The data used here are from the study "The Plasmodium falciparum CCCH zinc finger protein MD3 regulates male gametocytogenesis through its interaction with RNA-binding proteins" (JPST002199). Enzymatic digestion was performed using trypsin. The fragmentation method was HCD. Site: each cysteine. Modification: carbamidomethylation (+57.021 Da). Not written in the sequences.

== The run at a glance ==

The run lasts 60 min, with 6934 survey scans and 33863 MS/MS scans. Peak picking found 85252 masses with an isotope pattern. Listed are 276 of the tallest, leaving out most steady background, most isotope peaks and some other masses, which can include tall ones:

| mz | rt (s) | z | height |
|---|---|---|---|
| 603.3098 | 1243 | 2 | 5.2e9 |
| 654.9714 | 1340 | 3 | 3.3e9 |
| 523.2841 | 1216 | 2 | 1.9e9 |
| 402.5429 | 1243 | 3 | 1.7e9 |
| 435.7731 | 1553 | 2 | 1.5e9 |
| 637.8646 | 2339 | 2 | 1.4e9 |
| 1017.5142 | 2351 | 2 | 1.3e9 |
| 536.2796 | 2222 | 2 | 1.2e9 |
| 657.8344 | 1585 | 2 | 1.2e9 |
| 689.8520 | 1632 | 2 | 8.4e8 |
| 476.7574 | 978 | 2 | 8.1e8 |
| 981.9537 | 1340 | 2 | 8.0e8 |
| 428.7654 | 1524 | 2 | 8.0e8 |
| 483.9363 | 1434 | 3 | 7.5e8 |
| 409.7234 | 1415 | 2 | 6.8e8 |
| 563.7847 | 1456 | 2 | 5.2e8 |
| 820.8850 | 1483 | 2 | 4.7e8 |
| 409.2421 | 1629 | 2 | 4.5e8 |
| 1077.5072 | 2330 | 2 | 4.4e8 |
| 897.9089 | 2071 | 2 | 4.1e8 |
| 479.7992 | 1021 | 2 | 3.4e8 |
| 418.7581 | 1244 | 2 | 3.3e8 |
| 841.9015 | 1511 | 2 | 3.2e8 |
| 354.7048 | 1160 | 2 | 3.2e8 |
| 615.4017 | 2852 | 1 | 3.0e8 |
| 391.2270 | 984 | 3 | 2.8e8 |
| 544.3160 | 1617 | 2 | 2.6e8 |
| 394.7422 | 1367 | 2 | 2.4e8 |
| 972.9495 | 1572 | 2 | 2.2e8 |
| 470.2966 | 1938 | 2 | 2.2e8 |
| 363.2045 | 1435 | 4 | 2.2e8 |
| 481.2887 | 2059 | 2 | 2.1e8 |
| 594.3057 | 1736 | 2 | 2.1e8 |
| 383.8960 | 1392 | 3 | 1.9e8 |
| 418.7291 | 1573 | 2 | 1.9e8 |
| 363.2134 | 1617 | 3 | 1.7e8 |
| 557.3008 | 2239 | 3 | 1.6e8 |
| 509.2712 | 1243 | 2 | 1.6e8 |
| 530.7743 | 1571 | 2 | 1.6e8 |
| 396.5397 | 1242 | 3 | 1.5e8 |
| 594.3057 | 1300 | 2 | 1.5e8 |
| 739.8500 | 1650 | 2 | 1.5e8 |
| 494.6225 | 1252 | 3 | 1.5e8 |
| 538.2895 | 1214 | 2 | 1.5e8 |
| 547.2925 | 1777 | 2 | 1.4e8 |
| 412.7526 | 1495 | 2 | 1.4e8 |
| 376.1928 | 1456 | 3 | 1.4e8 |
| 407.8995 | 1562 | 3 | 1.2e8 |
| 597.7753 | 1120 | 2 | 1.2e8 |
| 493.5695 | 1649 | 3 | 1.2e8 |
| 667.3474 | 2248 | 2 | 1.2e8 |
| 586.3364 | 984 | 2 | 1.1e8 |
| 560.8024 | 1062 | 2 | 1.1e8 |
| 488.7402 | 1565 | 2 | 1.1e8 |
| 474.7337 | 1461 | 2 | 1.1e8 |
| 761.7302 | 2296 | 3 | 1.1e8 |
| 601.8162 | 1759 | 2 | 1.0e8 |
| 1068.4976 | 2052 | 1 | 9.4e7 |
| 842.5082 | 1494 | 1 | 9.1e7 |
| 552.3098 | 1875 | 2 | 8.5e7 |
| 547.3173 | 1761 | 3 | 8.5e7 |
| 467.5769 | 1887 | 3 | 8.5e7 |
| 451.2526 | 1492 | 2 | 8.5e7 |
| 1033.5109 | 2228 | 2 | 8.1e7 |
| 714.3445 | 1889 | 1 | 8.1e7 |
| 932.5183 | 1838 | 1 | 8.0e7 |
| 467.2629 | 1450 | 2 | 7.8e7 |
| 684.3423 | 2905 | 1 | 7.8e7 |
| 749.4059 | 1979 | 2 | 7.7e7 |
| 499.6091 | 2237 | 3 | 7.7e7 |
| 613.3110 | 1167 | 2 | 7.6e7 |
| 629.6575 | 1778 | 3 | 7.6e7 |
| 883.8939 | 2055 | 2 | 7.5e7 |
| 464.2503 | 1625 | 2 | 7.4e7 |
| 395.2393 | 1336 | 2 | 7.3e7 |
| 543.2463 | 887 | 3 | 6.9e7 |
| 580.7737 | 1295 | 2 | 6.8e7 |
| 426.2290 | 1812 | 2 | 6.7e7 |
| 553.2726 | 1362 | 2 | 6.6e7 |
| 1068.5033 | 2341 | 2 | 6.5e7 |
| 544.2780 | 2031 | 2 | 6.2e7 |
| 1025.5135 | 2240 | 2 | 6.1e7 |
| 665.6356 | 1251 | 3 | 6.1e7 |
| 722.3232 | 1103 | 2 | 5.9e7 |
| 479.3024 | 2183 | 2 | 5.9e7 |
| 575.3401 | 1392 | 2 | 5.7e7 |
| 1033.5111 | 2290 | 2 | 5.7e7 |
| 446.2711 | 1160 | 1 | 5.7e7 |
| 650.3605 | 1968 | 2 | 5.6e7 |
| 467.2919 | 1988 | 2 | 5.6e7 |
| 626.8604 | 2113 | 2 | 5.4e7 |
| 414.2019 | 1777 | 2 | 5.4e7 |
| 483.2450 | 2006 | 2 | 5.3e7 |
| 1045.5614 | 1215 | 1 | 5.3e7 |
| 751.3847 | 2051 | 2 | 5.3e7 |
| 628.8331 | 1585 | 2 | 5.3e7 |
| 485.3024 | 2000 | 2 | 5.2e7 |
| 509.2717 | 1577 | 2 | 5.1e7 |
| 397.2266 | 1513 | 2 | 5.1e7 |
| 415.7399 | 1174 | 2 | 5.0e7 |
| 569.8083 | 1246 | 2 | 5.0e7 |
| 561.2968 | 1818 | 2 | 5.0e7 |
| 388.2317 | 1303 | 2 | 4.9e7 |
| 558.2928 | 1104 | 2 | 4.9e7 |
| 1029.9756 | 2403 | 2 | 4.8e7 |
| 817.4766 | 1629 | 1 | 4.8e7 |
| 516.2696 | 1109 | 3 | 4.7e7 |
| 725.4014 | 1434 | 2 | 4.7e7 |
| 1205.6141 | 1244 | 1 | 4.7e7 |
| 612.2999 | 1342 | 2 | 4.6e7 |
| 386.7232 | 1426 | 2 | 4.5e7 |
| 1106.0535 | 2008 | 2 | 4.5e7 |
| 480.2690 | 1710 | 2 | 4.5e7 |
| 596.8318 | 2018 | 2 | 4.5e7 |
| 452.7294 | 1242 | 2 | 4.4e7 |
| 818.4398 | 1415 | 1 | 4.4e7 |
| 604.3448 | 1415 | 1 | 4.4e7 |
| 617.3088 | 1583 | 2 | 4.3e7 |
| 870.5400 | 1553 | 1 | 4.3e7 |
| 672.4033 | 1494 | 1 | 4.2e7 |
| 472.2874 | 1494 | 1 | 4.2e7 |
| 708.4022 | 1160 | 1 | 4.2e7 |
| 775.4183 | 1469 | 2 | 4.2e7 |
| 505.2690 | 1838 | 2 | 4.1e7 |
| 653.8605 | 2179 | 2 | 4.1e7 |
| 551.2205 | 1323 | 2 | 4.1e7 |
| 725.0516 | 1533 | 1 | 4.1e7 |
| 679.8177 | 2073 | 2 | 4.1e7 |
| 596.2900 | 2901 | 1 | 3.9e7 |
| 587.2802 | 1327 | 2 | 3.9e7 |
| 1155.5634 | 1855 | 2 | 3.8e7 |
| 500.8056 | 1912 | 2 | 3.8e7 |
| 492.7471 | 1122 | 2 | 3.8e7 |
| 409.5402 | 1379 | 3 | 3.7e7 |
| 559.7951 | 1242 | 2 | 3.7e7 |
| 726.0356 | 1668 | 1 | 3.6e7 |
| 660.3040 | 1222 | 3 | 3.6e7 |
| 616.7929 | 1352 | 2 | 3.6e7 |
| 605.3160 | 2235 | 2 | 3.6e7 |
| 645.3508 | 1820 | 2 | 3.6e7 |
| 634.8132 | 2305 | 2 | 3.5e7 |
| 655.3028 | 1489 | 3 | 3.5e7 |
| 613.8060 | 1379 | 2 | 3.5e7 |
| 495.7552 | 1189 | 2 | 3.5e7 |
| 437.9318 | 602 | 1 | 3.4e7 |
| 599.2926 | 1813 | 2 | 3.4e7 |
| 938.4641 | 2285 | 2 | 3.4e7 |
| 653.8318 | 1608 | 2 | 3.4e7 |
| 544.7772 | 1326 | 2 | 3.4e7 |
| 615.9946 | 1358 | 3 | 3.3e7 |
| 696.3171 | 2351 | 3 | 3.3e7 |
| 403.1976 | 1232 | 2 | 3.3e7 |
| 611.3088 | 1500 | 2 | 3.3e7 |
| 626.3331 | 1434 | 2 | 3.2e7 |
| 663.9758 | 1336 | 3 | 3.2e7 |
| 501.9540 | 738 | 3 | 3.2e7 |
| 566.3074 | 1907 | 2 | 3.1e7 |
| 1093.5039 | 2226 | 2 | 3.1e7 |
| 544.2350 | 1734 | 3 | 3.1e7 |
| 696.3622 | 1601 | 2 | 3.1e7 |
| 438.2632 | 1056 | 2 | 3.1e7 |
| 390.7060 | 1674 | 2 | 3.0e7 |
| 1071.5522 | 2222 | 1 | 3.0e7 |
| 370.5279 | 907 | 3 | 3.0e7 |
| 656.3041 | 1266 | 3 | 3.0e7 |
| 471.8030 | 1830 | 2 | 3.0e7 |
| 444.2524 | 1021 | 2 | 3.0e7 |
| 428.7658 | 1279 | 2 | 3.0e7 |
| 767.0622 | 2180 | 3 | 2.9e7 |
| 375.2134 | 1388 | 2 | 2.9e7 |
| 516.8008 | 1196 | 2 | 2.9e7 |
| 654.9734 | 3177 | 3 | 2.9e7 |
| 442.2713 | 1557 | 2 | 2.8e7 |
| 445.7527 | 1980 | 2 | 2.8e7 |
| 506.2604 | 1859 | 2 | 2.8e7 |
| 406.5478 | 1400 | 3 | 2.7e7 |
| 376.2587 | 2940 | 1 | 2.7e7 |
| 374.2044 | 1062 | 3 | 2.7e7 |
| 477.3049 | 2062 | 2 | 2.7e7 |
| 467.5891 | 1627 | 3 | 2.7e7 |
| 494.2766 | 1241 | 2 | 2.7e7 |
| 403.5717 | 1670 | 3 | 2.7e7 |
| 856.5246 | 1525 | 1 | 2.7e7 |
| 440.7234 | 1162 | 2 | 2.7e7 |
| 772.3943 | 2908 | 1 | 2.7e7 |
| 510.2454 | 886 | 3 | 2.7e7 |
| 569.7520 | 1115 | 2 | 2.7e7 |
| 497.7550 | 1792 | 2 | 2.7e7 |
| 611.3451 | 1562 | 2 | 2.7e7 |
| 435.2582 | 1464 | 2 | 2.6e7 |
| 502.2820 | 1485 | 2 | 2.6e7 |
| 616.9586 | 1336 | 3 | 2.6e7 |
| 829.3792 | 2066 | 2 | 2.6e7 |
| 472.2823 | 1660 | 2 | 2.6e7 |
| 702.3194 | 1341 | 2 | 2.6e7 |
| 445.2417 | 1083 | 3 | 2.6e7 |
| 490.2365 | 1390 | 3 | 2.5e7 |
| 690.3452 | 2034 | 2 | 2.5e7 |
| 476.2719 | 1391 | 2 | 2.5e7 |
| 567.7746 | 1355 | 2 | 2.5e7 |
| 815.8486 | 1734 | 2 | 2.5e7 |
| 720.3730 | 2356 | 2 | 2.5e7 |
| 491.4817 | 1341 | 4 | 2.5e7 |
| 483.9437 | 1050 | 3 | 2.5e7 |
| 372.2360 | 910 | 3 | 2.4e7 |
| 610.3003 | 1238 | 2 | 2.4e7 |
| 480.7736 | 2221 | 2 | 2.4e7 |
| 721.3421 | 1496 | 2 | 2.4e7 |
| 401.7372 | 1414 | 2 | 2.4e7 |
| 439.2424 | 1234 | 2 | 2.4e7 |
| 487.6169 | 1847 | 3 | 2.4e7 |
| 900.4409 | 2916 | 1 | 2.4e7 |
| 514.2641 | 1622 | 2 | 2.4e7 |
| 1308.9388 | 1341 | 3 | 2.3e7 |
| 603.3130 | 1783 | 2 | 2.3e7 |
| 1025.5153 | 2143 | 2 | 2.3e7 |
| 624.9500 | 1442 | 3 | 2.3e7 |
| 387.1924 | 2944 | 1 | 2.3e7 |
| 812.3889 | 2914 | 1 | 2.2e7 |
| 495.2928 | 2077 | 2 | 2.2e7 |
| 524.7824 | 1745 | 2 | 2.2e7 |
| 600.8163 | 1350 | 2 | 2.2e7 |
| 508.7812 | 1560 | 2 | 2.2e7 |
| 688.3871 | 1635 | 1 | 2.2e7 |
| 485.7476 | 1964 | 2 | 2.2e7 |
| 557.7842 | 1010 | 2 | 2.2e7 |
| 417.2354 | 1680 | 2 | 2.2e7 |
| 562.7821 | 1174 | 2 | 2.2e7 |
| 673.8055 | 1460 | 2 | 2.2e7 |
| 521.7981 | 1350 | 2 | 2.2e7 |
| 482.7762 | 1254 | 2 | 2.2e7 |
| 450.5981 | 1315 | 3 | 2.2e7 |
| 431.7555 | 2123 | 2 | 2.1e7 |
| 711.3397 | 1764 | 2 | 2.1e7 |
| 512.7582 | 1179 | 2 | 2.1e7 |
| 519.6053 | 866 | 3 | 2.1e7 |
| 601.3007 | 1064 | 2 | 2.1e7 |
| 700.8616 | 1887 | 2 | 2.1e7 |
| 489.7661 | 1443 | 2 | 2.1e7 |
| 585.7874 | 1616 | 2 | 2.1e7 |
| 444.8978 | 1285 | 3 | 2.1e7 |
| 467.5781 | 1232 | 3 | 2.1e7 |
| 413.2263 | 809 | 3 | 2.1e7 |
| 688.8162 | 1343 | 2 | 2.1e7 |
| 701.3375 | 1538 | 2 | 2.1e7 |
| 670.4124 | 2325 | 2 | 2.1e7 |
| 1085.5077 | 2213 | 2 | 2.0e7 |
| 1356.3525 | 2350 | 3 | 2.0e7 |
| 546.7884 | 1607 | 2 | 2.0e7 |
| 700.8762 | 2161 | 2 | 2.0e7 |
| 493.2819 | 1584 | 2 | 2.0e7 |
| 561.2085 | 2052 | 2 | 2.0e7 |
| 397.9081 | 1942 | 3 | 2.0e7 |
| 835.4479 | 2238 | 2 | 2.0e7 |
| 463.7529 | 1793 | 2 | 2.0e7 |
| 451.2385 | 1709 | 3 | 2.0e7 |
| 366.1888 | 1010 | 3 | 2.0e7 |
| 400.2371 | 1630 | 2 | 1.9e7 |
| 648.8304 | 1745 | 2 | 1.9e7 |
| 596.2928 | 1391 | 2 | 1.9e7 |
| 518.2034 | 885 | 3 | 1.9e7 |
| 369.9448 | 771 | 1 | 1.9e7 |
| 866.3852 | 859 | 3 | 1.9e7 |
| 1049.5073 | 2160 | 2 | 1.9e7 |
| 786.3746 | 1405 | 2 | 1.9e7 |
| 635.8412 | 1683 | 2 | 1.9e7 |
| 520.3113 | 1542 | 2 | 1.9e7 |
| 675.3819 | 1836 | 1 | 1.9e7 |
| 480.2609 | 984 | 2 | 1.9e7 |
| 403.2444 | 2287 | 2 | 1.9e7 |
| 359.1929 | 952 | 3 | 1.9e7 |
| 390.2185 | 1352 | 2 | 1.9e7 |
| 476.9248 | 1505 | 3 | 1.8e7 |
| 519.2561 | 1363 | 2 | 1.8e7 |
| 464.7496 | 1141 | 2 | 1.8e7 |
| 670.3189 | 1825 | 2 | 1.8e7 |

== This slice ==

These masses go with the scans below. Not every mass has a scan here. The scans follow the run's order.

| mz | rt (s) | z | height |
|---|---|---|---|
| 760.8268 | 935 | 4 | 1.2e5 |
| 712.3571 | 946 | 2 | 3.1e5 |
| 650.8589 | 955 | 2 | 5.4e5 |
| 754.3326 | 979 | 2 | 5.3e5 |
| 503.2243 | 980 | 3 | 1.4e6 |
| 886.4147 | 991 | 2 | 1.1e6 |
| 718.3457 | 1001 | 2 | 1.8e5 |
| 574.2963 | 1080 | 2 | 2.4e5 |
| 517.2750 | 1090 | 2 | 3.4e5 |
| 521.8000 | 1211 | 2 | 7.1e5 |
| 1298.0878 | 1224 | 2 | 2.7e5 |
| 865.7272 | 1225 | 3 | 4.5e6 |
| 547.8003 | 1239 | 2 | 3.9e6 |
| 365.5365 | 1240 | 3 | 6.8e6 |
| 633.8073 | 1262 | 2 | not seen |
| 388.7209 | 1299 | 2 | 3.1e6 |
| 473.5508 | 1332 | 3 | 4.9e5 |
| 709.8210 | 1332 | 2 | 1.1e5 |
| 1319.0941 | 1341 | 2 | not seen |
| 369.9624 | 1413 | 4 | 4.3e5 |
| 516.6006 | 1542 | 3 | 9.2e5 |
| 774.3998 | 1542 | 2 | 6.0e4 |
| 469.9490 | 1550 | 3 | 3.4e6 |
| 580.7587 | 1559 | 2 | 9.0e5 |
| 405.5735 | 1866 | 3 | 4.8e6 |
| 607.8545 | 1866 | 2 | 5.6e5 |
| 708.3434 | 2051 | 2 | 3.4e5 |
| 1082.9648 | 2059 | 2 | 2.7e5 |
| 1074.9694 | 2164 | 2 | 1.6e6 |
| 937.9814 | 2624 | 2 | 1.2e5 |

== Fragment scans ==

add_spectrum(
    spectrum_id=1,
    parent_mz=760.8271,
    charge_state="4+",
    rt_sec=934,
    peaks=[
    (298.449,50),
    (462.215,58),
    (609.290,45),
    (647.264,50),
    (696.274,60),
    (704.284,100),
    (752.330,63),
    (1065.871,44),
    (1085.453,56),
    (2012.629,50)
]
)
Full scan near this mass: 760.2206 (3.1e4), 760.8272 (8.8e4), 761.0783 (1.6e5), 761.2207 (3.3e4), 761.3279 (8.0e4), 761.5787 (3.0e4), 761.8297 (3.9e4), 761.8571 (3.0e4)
Fragment assignments:
462.215  y4
647.264  b11(2+)
704.284  b12(2+)
Best match: NKNDNHNNNNNNISSSSSSSSNTFGEEK (60%)

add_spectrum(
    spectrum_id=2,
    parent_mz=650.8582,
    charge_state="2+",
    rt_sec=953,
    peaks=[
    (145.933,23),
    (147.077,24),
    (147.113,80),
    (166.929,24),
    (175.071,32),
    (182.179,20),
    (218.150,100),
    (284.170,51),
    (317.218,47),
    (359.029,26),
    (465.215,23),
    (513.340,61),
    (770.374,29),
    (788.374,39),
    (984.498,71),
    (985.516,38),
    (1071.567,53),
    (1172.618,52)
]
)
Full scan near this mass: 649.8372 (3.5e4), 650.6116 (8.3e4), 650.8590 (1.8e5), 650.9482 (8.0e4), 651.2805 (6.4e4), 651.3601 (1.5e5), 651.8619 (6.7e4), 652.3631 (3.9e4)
Fragment assignments:
147.113  y1
218.150  y2
317.218  y3
513.340  y5
770.374  b7-18
788.374  b7
984.498  b9
1071.567  y10
1172.618  y11
Best match: KTEAQETPVVAK (99%)

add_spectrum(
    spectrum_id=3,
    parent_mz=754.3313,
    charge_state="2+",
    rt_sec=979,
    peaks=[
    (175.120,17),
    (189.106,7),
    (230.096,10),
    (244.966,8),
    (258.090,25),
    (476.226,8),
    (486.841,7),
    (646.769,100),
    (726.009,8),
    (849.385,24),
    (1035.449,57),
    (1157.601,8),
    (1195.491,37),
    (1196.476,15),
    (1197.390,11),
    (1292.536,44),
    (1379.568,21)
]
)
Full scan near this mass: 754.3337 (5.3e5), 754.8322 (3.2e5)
Fragment assignments:
175.120  y1
230.096  internal PC-28
258.090  internal PC
476.226  y3
646.769  y11(2+)
849.385  y7
1035.449  y9
1195.491  y10
1292.536  y11
1379.568  y12
Best match: KSPCGEGTNTWDR (99%)

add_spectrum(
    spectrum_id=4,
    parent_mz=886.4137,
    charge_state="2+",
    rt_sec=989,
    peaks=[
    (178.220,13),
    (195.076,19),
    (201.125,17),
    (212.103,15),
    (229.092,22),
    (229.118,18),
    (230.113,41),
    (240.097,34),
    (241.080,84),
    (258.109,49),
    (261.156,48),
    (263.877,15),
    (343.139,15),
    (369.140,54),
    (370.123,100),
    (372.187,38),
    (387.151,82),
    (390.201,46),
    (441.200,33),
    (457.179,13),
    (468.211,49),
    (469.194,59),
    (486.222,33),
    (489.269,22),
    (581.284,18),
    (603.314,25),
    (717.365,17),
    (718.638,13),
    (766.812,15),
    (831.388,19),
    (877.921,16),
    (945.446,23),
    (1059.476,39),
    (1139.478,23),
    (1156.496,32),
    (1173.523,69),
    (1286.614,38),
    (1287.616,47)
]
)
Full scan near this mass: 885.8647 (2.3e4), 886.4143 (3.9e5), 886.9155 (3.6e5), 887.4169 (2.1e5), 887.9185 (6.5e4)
Fragment assignments:
201.125  internal EV-28
229.092  internal NN
229.118  internal EV
230.113  a2
240.097  b2-18
241.080  b2-17
258.109  b2
261.156  y2
343.139  internal NNN
369.140  b3-18
370.123  b3-17
372.187  y3-18
387.151  b3
390.201  y3
457.179  internal NNNN
468.211  b4-18
469.194  b4-17
486.222  b4
489.269  y4
581.284  b5-18
603.314  y5
717.365  y6
831.388  y7
945.446  y8
1059.476  y9
1156.496  y10-17
1173.523  y10
1286.614  y11
1287.616  y11 iso1
Best match: QEEVINNNNNNVENK (99%)

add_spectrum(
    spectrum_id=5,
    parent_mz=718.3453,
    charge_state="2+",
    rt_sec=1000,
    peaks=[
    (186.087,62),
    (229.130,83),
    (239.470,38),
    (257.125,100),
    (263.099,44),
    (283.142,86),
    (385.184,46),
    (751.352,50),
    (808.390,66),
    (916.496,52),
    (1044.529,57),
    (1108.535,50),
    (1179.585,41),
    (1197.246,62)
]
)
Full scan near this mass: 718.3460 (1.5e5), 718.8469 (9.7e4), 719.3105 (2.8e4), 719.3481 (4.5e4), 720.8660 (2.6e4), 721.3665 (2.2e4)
Fragment assignments:
186.087  b3
229.130  a4
257.125  b4
385.184  b6
808.390  y8
1044.529  y12-64
1108.535  y12
Best match: AGGAAGAATGGM(+15.99)SEIAK (90%)

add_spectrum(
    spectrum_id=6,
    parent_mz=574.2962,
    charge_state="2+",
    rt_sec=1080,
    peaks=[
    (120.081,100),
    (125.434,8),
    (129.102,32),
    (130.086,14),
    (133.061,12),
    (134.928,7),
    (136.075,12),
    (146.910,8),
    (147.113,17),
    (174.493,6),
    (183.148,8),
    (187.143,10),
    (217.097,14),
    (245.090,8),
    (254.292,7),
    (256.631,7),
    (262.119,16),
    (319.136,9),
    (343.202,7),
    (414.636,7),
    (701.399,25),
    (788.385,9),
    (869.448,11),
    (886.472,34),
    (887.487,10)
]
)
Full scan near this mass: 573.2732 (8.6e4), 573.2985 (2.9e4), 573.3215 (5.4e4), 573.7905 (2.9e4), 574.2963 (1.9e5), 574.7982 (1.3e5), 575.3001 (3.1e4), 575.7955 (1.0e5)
Fragment assignments:
120.081  imm(F)
133.061  y1
245.090  b2-17
262.119  b2
319.136  b3
343.202  y3
701.399  y6
869.448  y8-17
886.472  y8
Best match: FNGQTTRPIN (99%)

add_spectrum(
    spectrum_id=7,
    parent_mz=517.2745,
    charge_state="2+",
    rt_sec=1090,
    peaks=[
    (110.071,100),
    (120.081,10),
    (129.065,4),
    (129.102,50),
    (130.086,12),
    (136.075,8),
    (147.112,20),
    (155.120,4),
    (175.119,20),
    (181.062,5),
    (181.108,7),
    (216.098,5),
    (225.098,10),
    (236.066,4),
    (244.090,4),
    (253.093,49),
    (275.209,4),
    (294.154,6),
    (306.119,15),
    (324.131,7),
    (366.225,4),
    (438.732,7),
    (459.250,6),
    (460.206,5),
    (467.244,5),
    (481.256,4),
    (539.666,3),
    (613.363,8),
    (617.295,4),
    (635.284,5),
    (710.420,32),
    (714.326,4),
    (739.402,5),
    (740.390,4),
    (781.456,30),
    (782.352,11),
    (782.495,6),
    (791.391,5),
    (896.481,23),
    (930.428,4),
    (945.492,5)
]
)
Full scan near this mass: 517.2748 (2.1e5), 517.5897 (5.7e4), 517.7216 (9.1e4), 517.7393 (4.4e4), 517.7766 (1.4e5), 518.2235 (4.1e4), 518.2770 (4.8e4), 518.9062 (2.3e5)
Fragment assignments:
110.071  imm(H)
175.119  y1
225.098  a2
253.093  b2
306.119  b3-18
324.131  b3
613.363  y5
710.420  y6
781.456  y7
896.481  y8
Best match: HDAPPVIER (99%)

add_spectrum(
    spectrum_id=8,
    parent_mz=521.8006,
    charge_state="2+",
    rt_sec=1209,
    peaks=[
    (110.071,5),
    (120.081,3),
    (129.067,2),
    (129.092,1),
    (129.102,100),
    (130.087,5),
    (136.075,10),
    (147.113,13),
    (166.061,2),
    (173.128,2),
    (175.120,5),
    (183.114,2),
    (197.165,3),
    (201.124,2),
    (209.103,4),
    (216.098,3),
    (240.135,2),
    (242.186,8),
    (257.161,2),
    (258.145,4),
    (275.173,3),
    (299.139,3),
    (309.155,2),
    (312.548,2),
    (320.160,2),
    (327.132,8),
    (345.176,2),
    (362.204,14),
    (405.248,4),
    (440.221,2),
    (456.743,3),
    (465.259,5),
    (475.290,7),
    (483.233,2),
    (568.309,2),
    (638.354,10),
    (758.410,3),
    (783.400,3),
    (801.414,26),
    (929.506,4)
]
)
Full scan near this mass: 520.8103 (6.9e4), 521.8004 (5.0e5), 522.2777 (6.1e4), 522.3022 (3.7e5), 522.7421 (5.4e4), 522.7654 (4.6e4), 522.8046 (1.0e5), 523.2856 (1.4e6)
Fragment assignments:
129.102  y1-18
130.087  y1-17
136.075  imm(Y)
147.113  y1
173.128  internal IS-28
183.114  internal IS-18
201.124  internal IS
216.098  internal SQ
242.186  b2
257.161  y2-18
258.145  y2-17
275.173  y2
299.139  internal YY-28
327.132  internal YY
345.176  y3-17
362.204  y3
405.248  b3
440.221  internal YYI
456.743  y7-17(2+)
465.259  y7(2+)
475.290  y4
568.309  b4
638.354  y5
783.400  y6-18
801.414  y6
929.506  y7
Best match: LKYYISQK (99%)

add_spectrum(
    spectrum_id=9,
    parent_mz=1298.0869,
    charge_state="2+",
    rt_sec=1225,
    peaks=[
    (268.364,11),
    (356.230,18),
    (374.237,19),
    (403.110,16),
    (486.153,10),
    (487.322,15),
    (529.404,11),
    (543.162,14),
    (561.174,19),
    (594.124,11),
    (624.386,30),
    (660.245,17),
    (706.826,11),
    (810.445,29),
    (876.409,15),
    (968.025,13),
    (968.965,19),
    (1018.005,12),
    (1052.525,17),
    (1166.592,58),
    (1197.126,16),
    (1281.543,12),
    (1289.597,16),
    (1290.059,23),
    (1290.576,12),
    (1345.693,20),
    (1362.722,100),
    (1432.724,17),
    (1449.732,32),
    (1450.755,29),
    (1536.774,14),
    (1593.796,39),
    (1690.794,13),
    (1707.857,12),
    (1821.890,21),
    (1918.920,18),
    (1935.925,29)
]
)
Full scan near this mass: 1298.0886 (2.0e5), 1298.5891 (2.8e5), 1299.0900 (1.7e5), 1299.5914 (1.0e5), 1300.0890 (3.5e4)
Fragment assignments:
356.230  y3-18
374.237  y3
403.110  b4
487.322  y4
543.162  b6-18
561.174  b6
624.386  y5
660.245  b7
810.445  y7
1018.005  y19(2+)
1166.592  y10
1289.597  precursor-17(2+)
1345.693  y12-17
1362.722  y12
1432.724  y13-17
1449.732  y13
1536.774  y14
1593.796  y15
1690.794  y16-17
1707.857  y16
1821.890  y17
1918.920  y18-17
1935.925  y18
Best match: GDDDSAVNNNGSSPVNNQGEHIQVK (99%)

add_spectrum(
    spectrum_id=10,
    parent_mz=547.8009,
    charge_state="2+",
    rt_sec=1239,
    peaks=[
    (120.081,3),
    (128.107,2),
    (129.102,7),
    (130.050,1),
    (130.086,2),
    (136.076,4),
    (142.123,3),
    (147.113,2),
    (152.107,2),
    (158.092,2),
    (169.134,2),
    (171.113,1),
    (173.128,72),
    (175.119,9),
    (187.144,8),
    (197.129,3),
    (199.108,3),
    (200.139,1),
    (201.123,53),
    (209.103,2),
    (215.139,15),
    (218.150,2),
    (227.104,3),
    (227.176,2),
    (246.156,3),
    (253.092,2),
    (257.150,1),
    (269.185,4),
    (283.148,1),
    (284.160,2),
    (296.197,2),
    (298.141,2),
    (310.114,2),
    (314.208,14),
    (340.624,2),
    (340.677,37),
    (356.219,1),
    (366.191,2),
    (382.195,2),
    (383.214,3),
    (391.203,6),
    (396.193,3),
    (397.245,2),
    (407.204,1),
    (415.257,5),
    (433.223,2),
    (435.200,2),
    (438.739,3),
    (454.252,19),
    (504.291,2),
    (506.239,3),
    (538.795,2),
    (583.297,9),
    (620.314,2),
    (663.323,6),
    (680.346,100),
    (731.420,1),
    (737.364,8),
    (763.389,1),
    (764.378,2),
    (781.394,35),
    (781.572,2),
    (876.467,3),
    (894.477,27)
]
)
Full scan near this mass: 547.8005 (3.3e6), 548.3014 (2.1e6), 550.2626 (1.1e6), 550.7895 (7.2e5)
Fragment assignments:
158.092  y1-17
171.113  internal TP-28
173.128  a2
175.119  y1
187.144  internal LT-28
197.129  internal LT-18
199.108  internal TP
201.123  b2
209.103  internal AH
215.139  internal LT
227.104  internal PE
227.176  internal LL
246.156  y2
283.148  y5-18(2+)
296.197  b3-18
298.141  internal PEA
314.208  b3
340.677  y6(2+)
366.191  y3-17
382.195  y7-18(2+)
383.214  y3
391.203  y7(2+)
397.245  b4-18
415.257  b4
435.200  internal PEAH
438.739  y8-18(2+)
454.252  y4
506.239  internal PEAHA
538.795  precursor-18(2+)
583.297  y5
663.323  y6-17
680.346  y6
763.389  y7-18
781.394  y7
876.467  y8-18
894.477  y8
Best match: SLLTPEAHAR (99%)

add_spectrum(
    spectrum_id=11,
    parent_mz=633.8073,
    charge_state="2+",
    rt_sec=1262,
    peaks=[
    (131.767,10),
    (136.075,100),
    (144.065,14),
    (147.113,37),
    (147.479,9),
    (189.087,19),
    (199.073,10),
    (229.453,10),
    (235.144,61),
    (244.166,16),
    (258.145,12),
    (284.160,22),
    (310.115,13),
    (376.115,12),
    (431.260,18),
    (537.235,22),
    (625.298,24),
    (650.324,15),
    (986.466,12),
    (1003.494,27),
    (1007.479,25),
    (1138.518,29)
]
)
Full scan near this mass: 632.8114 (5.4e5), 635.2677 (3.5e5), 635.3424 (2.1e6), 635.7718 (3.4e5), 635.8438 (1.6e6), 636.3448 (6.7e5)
Fragment assignments:
147.113  y1
258.145  y2-18
537.235  y4
625.298  precursor-17(2+)
650.324  y5
1007.479  y8
1138.518  y9
Best match: KMDEIITCEK (99%)

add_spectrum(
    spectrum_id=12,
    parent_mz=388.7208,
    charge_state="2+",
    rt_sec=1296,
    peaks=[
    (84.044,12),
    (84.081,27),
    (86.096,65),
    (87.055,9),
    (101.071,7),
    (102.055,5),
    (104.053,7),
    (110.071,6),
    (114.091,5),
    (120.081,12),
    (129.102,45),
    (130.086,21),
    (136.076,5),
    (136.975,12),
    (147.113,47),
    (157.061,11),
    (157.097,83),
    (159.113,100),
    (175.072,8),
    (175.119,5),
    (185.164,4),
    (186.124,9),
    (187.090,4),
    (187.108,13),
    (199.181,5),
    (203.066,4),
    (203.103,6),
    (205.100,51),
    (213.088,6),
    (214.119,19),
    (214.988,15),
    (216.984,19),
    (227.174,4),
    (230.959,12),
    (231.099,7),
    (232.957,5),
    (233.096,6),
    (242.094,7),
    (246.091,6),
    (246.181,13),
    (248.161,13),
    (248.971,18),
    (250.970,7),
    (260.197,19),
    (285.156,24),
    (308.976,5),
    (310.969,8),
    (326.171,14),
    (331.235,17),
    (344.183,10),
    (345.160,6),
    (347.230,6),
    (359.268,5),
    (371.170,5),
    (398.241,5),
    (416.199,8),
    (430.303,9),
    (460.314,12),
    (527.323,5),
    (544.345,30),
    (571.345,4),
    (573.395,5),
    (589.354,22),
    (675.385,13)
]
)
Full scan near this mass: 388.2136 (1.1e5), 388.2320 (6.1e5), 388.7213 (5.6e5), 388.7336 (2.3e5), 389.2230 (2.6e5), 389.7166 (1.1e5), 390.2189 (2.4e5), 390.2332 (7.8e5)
Fragment assignments:
84.081  imm(K-17)
86.096  imm(L/I)
87.055  imm(N)
104.053  imm(M)
129.102  y1-18
130.086  y1-17
147.113  y1
205.100  a2
233.096  b2
260.197  y2
285.156  internal NVA
331.235  y3
345.160  internal MNV
398.241  internal NVAI
416.199  internal MNVA
430.303  y4
527.323  y5-17
544.345  y5
675.385  y6
Best match: TMNVAIK (99%)

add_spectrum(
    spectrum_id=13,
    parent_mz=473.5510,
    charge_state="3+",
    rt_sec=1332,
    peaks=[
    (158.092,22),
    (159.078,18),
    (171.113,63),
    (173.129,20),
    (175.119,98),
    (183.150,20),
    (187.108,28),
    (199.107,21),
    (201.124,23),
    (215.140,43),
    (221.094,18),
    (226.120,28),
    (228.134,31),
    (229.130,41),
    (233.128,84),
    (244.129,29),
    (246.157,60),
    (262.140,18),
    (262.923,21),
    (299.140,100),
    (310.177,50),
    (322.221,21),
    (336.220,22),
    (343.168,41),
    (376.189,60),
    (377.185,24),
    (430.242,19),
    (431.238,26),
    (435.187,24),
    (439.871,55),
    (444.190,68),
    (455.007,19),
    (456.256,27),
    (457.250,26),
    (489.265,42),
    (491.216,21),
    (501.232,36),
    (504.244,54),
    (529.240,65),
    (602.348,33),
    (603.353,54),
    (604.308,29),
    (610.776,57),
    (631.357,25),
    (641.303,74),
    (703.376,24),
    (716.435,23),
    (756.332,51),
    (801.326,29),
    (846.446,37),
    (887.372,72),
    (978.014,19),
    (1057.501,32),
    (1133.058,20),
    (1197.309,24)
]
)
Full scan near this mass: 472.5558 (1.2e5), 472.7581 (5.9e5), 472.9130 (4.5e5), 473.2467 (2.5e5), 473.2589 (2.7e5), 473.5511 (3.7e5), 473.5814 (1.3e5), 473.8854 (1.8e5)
Fragment assignments:
158.092  y1-17
171.113  a2
175.119  y1
199.107  b2
229.130  y2-17
246.157  y2
435.187  y7-18(2+)
439.871  y11(3+)
444.190  y7(2+)
504.244  y4
529.240  y9(2+)
610.776  y10(2+)
641.303  y5
756.332  y6
887.372  y7
Best match: TPYGIMDHEEAR (99%)

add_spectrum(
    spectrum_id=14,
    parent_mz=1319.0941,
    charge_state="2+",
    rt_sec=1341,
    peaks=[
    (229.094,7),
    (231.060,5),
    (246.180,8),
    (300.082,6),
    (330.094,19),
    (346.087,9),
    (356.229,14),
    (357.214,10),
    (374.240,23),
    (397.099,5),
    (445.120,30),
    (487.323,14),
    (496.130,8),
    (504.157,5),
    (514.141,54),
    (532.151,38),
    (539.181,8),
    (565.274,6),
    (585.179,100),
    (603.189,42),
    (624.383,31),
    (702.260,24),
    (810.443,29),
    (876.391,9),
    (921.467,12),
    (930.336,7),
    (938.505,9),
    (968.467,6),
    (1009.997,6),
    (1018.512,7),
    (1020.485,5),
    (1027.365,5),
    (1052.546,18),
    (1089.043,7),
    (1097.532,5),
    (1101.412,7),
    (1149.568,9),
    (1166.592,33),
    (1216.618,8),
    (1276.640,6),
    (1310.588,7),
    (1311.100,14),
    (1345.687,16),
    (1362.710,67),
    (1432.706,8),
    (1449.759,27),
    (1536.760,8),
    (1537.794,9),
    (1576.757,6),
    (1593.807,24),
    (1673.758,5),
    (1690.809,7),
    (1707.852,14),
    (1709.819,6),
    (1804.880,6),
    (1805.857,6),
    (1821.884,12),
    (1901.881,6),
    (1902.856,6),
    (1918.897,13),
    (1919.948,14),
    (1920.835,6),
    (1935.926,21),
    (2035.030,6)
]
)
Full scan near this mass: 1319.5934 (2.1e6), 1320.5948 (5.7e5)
Against scan 9, the neutral mass is about 42.01 Da heavier. Recurring here: scan 9's y10, y12, y13, y14, y15, y16, y17 and y18. Moved by the same mass: scan 9's b4 to 445.120, b6 to 603.189, b7 to 702.260.
Fragment assignments:
229.094  internal NN
231.060  internal DD
246.180  y2
330.094  b3
346.087  internal DDD
356.229  y3-18
357.214  y3-17
374.240  y3
445.120  b4
487.323  y4
504.157  a5
514.141  b5-18
532.151  b5
585.179  b6-18
603.189  b6
624.383  y5
702.260  b7
810.443  y7
921.467  y8-17
930.336  b9
938.505  y8
968.467  y18(2+)
1027.365  b10-17
1052.546  y9
1101.412  b11
1149.568  y10-17
1166.592  y10
1310.588  precursor-17(2+)
1311.100  precursor-17(2+) iso1
1345.687  y12-17
1362.710  y12
1432.706  y13-17
1449.759  y13
1536.760  y14
1576.757  y15-17
1593.807  y15
1690.809  y16-17
1707.852  y16
1821.884  y17
1918.897  y18-17
1935.926  y18
Best match: (+42.01)-GDDDSAVNNNGSSPVNNQGEHIQVK (99%)

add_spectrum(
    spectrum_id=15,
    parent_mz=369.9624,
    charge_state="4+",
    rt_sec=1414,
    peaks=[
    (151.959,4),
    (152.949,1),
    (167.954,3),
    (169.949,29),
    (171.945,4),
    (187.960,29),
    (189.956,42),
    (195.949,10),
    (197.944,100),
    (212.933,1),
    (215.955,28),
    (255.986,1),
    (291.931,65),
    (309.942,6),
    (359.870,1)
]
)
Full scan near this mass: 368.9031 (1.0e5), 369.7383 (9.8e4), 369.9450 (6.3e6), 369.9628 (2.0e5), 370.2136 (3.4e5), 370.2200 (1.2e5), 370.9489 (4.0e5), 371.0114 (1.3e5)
Fragment assignments: none
Best match: STLVHAISGVHTVR (60%)

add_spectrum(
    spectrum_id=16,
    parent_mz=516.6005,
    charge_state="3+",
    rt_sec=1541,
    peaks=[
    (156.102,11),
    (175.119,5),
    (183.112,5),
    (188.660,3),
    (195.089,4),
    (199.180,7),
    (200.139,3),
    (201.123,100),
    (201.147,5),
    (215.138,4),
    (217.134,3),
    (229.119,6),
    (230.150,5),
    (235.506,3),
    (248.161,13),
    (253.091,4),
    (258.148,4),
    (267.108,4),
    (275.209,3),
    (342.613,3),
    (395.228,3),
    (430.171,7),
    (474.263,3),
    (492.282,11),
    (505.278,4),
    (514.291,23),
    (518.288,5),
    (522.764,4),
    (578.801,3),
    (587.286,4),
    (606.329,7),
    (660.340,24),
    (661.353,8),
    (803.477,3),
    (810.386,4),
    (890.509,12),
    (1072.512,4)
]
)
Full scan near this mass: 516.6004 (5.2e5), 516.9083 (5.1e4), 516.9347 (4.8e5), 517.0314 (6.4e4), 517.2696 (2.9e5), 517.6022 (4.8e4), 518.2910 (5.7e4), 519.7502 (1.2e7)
Fragment assignments:
195.089  internal HG
201.123  a2
229.119  b2
230.150  y2-18
248.161  y2
267.108  internal EH
395.228  y3
430.171  internal YEH
492.282  y4
505.278  y9-18(2+)
514.291  y9(2+)
606.329  y5
660.340  y11(2+)
890.509  y8
Best match: DIYEHGVKNPFTK (99%)

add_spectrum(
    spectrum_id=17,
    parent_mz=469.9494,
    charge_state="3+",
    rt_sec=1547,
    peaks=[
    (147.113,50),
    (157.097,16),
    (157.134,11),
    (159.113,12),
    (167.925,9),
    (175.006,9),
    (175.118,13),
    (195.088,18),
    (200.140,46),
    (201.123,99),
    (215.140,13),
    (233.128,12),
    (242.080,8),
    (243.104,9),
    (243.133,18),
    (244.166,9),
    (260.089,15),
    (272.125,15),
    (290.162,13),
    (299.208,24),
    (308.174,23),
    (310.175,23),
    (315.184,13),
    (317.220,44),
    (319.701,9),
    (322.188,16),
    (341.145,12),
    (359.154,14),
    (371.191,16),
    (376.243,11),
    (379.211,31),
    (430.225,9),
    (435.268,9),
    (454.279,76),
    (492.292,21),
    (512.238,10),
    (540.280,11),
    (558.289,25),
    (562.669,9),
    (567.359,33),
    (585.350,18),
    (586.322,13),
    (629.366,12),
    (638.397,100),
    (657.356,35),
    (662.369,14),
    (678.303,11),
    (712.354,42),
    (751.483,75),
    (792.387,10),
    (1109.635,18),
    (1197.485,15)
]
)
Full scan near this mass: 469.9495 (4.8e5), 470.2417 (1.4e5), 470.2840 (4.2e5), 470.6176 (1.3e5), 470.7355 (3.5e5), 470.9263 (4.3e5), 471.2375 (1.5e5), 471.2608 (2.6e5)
Fragment assignments:
147.113  y1
157.097  internal VG
159.113  y3(2+)
195.088  internal HG
200.140  b2
260.089  internal GDS
272.125  internal VGD
299.208  b3
308.174  internal IHG
317.220  y3
319.701  y6(2+)
322.188  internal AIH
359.154  internal VGDS
376.243  y7(2+)
379.211  internal AIHG
435.268  internal IAIH
454.279  y4
540.280  b6-18
558.289  b6
567.359  y5
629.366  a7
638.397  y6
657.356  b7
751.483  y7
1109.635  y11
Best match: AKVGDSVIAIHGIK (99%)

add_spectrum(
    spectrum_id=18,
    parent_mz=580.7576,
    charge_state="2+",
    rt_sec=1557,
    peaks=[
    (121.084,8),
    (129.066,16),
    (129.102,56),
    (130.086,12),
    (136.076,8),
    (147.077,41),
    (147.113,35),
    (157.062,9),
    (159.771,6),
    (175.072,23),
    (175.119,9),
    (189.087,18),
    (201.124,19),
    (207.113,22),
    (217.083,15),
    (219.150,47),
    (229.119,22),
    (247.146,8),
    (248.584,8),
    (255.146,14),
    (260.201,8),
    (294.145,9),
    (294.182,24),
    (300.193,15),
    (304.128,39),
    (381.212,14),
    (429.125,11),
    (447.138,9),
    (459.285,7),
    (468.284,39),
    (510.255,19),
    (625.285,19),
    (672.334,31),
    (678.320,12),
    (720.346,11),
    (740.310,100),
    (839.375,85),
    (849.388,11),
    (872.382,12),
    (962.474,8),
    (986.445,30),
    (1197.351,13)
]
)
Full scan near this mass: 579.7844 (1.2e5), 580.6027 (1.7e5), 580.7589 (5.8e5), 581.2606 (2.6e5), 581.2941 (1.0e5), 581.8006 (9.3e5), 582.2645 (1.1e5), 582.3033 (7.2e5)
Fragment assignments:
129.102  y1-18
130.086  y1-17
147.077  a2
147.113  y1
157.062  b2-18
175.072  b2
189.087  internal ES-28
217.083  internal ES
219.150  internal FV-28
247.146  internal FV
294.145  a3
294.182  y2
304.128  b3-18
381.212  y3
447.138  internal DDES
510.255  y4
625.285  y5
740.310  y6
839.375  y7
986.445  y8
Best match: SSFVDDESFK (99%)

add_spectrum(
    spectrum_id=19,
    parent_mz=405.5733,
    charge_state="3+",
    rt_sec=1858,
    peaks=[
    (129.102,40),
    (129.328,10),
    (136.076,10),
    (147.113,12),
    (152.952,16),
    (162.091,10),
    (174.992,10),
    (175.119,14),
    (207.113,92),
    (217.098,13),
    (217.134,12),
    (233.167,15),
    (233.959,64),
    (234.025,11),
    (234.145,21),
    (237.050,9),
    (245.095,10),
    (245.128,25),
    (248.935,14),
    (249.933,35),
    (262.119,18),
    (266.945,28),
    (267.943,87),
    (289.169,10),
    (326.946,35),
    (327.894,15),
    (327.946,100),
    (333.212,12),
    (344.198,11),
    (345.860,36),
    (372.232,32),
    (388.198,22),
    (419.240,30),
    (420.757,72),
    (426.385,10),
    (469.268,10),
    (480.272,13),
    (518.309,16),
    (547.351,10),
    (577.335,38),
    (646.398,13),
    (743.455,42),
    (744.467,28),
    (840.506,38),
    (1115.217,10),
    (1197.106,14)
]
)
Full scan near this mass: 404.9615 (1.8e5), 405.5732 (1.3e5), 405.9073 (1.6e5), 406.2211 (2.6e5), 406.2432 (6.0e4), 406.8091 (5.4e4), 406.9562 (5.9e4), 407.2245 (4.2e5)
Fragment assignments:
175.119  y1
233.167  a2
344.198  internal VPF
372.232  y6(2+)
419.240  y3
420.757  y7(2+)
469.268  y8-17(2+)
518.309  y4
646.398  y5
743.455  y6
840.506  y7
Best match: IFNPPKVPFR (99%)

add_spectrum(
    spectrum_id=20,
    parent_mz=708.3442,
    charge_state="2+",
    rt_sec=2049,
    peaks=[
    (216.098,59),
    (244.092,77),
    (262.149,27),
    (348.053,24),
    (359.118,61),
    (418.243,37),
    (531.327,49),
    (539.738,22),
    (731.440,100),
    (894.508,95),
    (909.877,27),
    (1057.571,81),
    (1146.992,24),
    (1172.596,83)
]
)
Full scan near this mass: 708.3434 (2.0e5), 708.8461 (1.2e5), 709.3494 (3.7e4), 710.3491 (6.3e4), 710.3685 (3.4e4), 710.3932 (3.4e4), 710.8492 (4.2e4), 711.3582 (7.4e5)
Fragment assignments:
216.098  a2
244.092  b2
262.149  y2
359.118  b3
418.243  y4
531.327  y5
731.440  y7
894.508  y8
1057.571  y9
1172.596  y10
Best match: NEDYYSILGVSR (99%)

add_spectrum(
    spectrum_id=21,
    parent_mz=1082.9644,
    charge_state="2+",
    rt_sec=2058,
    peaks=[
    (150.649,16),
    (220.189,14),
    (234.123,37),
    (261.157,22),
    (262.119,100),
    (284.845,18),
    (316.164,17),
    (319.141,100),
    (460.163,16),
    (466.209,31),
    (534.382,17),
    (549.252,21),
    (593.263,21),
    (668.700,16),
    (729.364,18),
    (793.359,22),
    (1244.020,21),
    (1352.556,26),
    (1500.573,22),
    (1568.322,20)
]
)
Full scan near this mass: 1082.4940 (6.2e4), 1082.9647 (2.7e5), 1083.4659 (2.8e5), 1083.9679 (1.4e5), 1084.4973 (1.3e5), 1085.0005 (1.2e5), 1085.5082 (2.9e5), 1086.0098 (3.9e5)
Fragment assignments:
234.123  a2
261.157  y2
262.119  b2
319.141  b3
466.209  b4
593.263  y5
793.359  y7
1352.556  y12
Best match: NFGFVTFNNSEDAENAM(+15.99)NK (90%)

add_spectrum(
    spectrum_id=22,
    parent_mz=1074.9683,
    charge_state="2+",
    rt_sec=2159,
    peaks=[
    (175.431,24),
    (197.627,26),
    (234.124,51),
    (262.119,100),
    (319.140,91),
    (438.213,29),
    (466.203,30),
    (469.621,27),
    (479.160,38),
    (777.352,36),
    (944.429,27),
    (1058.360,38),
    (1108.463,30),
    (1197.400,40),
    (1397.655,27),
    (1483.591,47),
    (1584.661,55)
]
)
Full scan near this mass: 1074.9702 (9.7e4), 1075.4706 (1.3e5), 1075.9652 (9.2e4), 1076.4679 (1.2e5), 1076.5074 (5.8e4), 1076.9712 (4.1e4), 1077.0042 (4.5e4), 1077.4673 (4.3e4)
Relative to scan 21, this peptide measures about 15.99 Da lighter. The peaks in common include scan 21's b2, b3 and b4. Shifted by that mass: scan 21's y7 to 777.352.
Fragment assignments:
234.124  a2
262.119  b2
319.140  b3
438.213  a4
466.203  b4
777.352  y7
944.429  y17(2+)
1108.463  y10
1483.591  y13
1584.661  y14
Best match: NFGFVTFNNSEDAENAMNK (90%)

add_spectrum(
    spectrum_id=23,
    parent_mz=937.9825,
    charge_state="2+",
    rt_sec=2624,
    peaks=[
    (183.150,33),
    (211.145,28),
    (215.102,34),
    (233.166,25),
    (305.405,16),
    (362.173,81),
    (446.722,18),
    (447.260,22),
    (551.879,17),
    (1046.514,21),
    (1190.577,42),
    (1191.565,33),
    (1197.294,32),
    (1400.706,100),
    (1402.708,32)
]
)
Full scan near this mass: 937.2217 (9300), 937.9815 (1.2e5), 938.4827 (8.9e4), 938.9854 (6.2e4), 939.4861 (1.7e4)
Fragment assignments:
183.150  internal IP-28
211.145  internal IP
215.102  b2
362.173  b3
1046.514  y9
1190.577  y11
1400.706  y13
Best match: VDFIPISGFEGD(-18.01)NLIEK (25%) or VDFIPISGFE(-18.01)GDNLIEK (5%) or VDFIPISGFEGDNLIE(-18.01)K (5%)
The site of the modification is ambiguous.

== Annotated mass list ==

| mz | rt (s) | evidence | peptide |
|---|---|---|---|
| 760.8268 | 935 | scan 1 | NKNDNHNNNNNNISSSSSSSSNTFGEEK (uncertain) |
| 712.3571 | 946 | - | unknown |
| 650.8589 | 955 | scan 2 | KTEAQETPVVAK |
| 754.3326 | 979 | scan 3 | KSPCGEGTNTWDR |
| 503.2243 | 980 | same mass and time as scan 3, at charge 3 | KSPCGEGTNTWDR |
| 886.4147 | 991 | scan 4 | QEEVINNNNNNVENK |
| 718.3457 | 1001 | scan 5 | AGGAAGAATGGM(+15.99)SEIAK |
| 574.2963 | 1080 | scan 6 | FNGQTTRPIN |
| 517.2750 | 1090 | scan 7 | HDAPPVIER |
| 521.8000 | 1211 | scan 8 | LKYYISQK |
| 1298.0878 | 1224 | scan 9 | GDDDSAVNNNGSSPVNNQGEHIQVK |
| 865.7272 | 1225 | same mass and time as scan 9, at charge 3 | GDDDSAVNNNGSSPVNNQGEHIQVK |
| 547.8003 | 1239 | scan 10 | SLLTPEAHAR |
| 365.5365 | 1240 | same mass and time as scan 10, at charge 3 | SLLTPEAHAR |
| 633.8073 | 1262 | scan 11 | KMDEIITCEK |
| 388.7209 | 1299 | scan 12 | TMNVAIK |
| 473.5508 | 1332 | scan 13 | TPYGIMDHEEAR |
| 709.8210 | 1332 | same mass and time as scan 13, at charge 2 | TPYGIMDHEEAR |
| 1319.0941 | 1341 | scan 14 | (+42.01)-GDDDSAVNNNGSSPVNNQGEHIQVK |
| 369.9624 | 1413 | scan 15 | STLVHAISGVHTVR (uncertain) |
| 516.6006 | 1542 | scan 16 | DIYEHGVKNPFTK |
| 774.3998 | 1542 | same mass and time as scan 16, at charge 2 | DIYEHGVKNPFTK |
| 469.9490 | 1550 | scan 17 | AKVGDSVIAIHGIK |
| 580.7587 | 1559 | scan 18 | SSFVDDESFK |
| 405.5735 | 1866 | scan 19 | IFNPPKVPFR |
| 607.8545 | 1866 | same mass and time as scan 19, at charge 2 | IFNPPKVPFR |
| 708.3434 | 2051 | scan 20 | NEDYYSILGVSR |
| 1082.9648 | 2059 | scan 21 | NFGFVTFNNSEDAENAM(+15.99)NK |
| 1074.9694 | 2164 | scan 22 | NFGFVTFNNSEDAENAMNK |
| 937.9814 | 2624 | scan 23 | VDFIPISGFEGD(-18.01)NLIEK (only a guess) |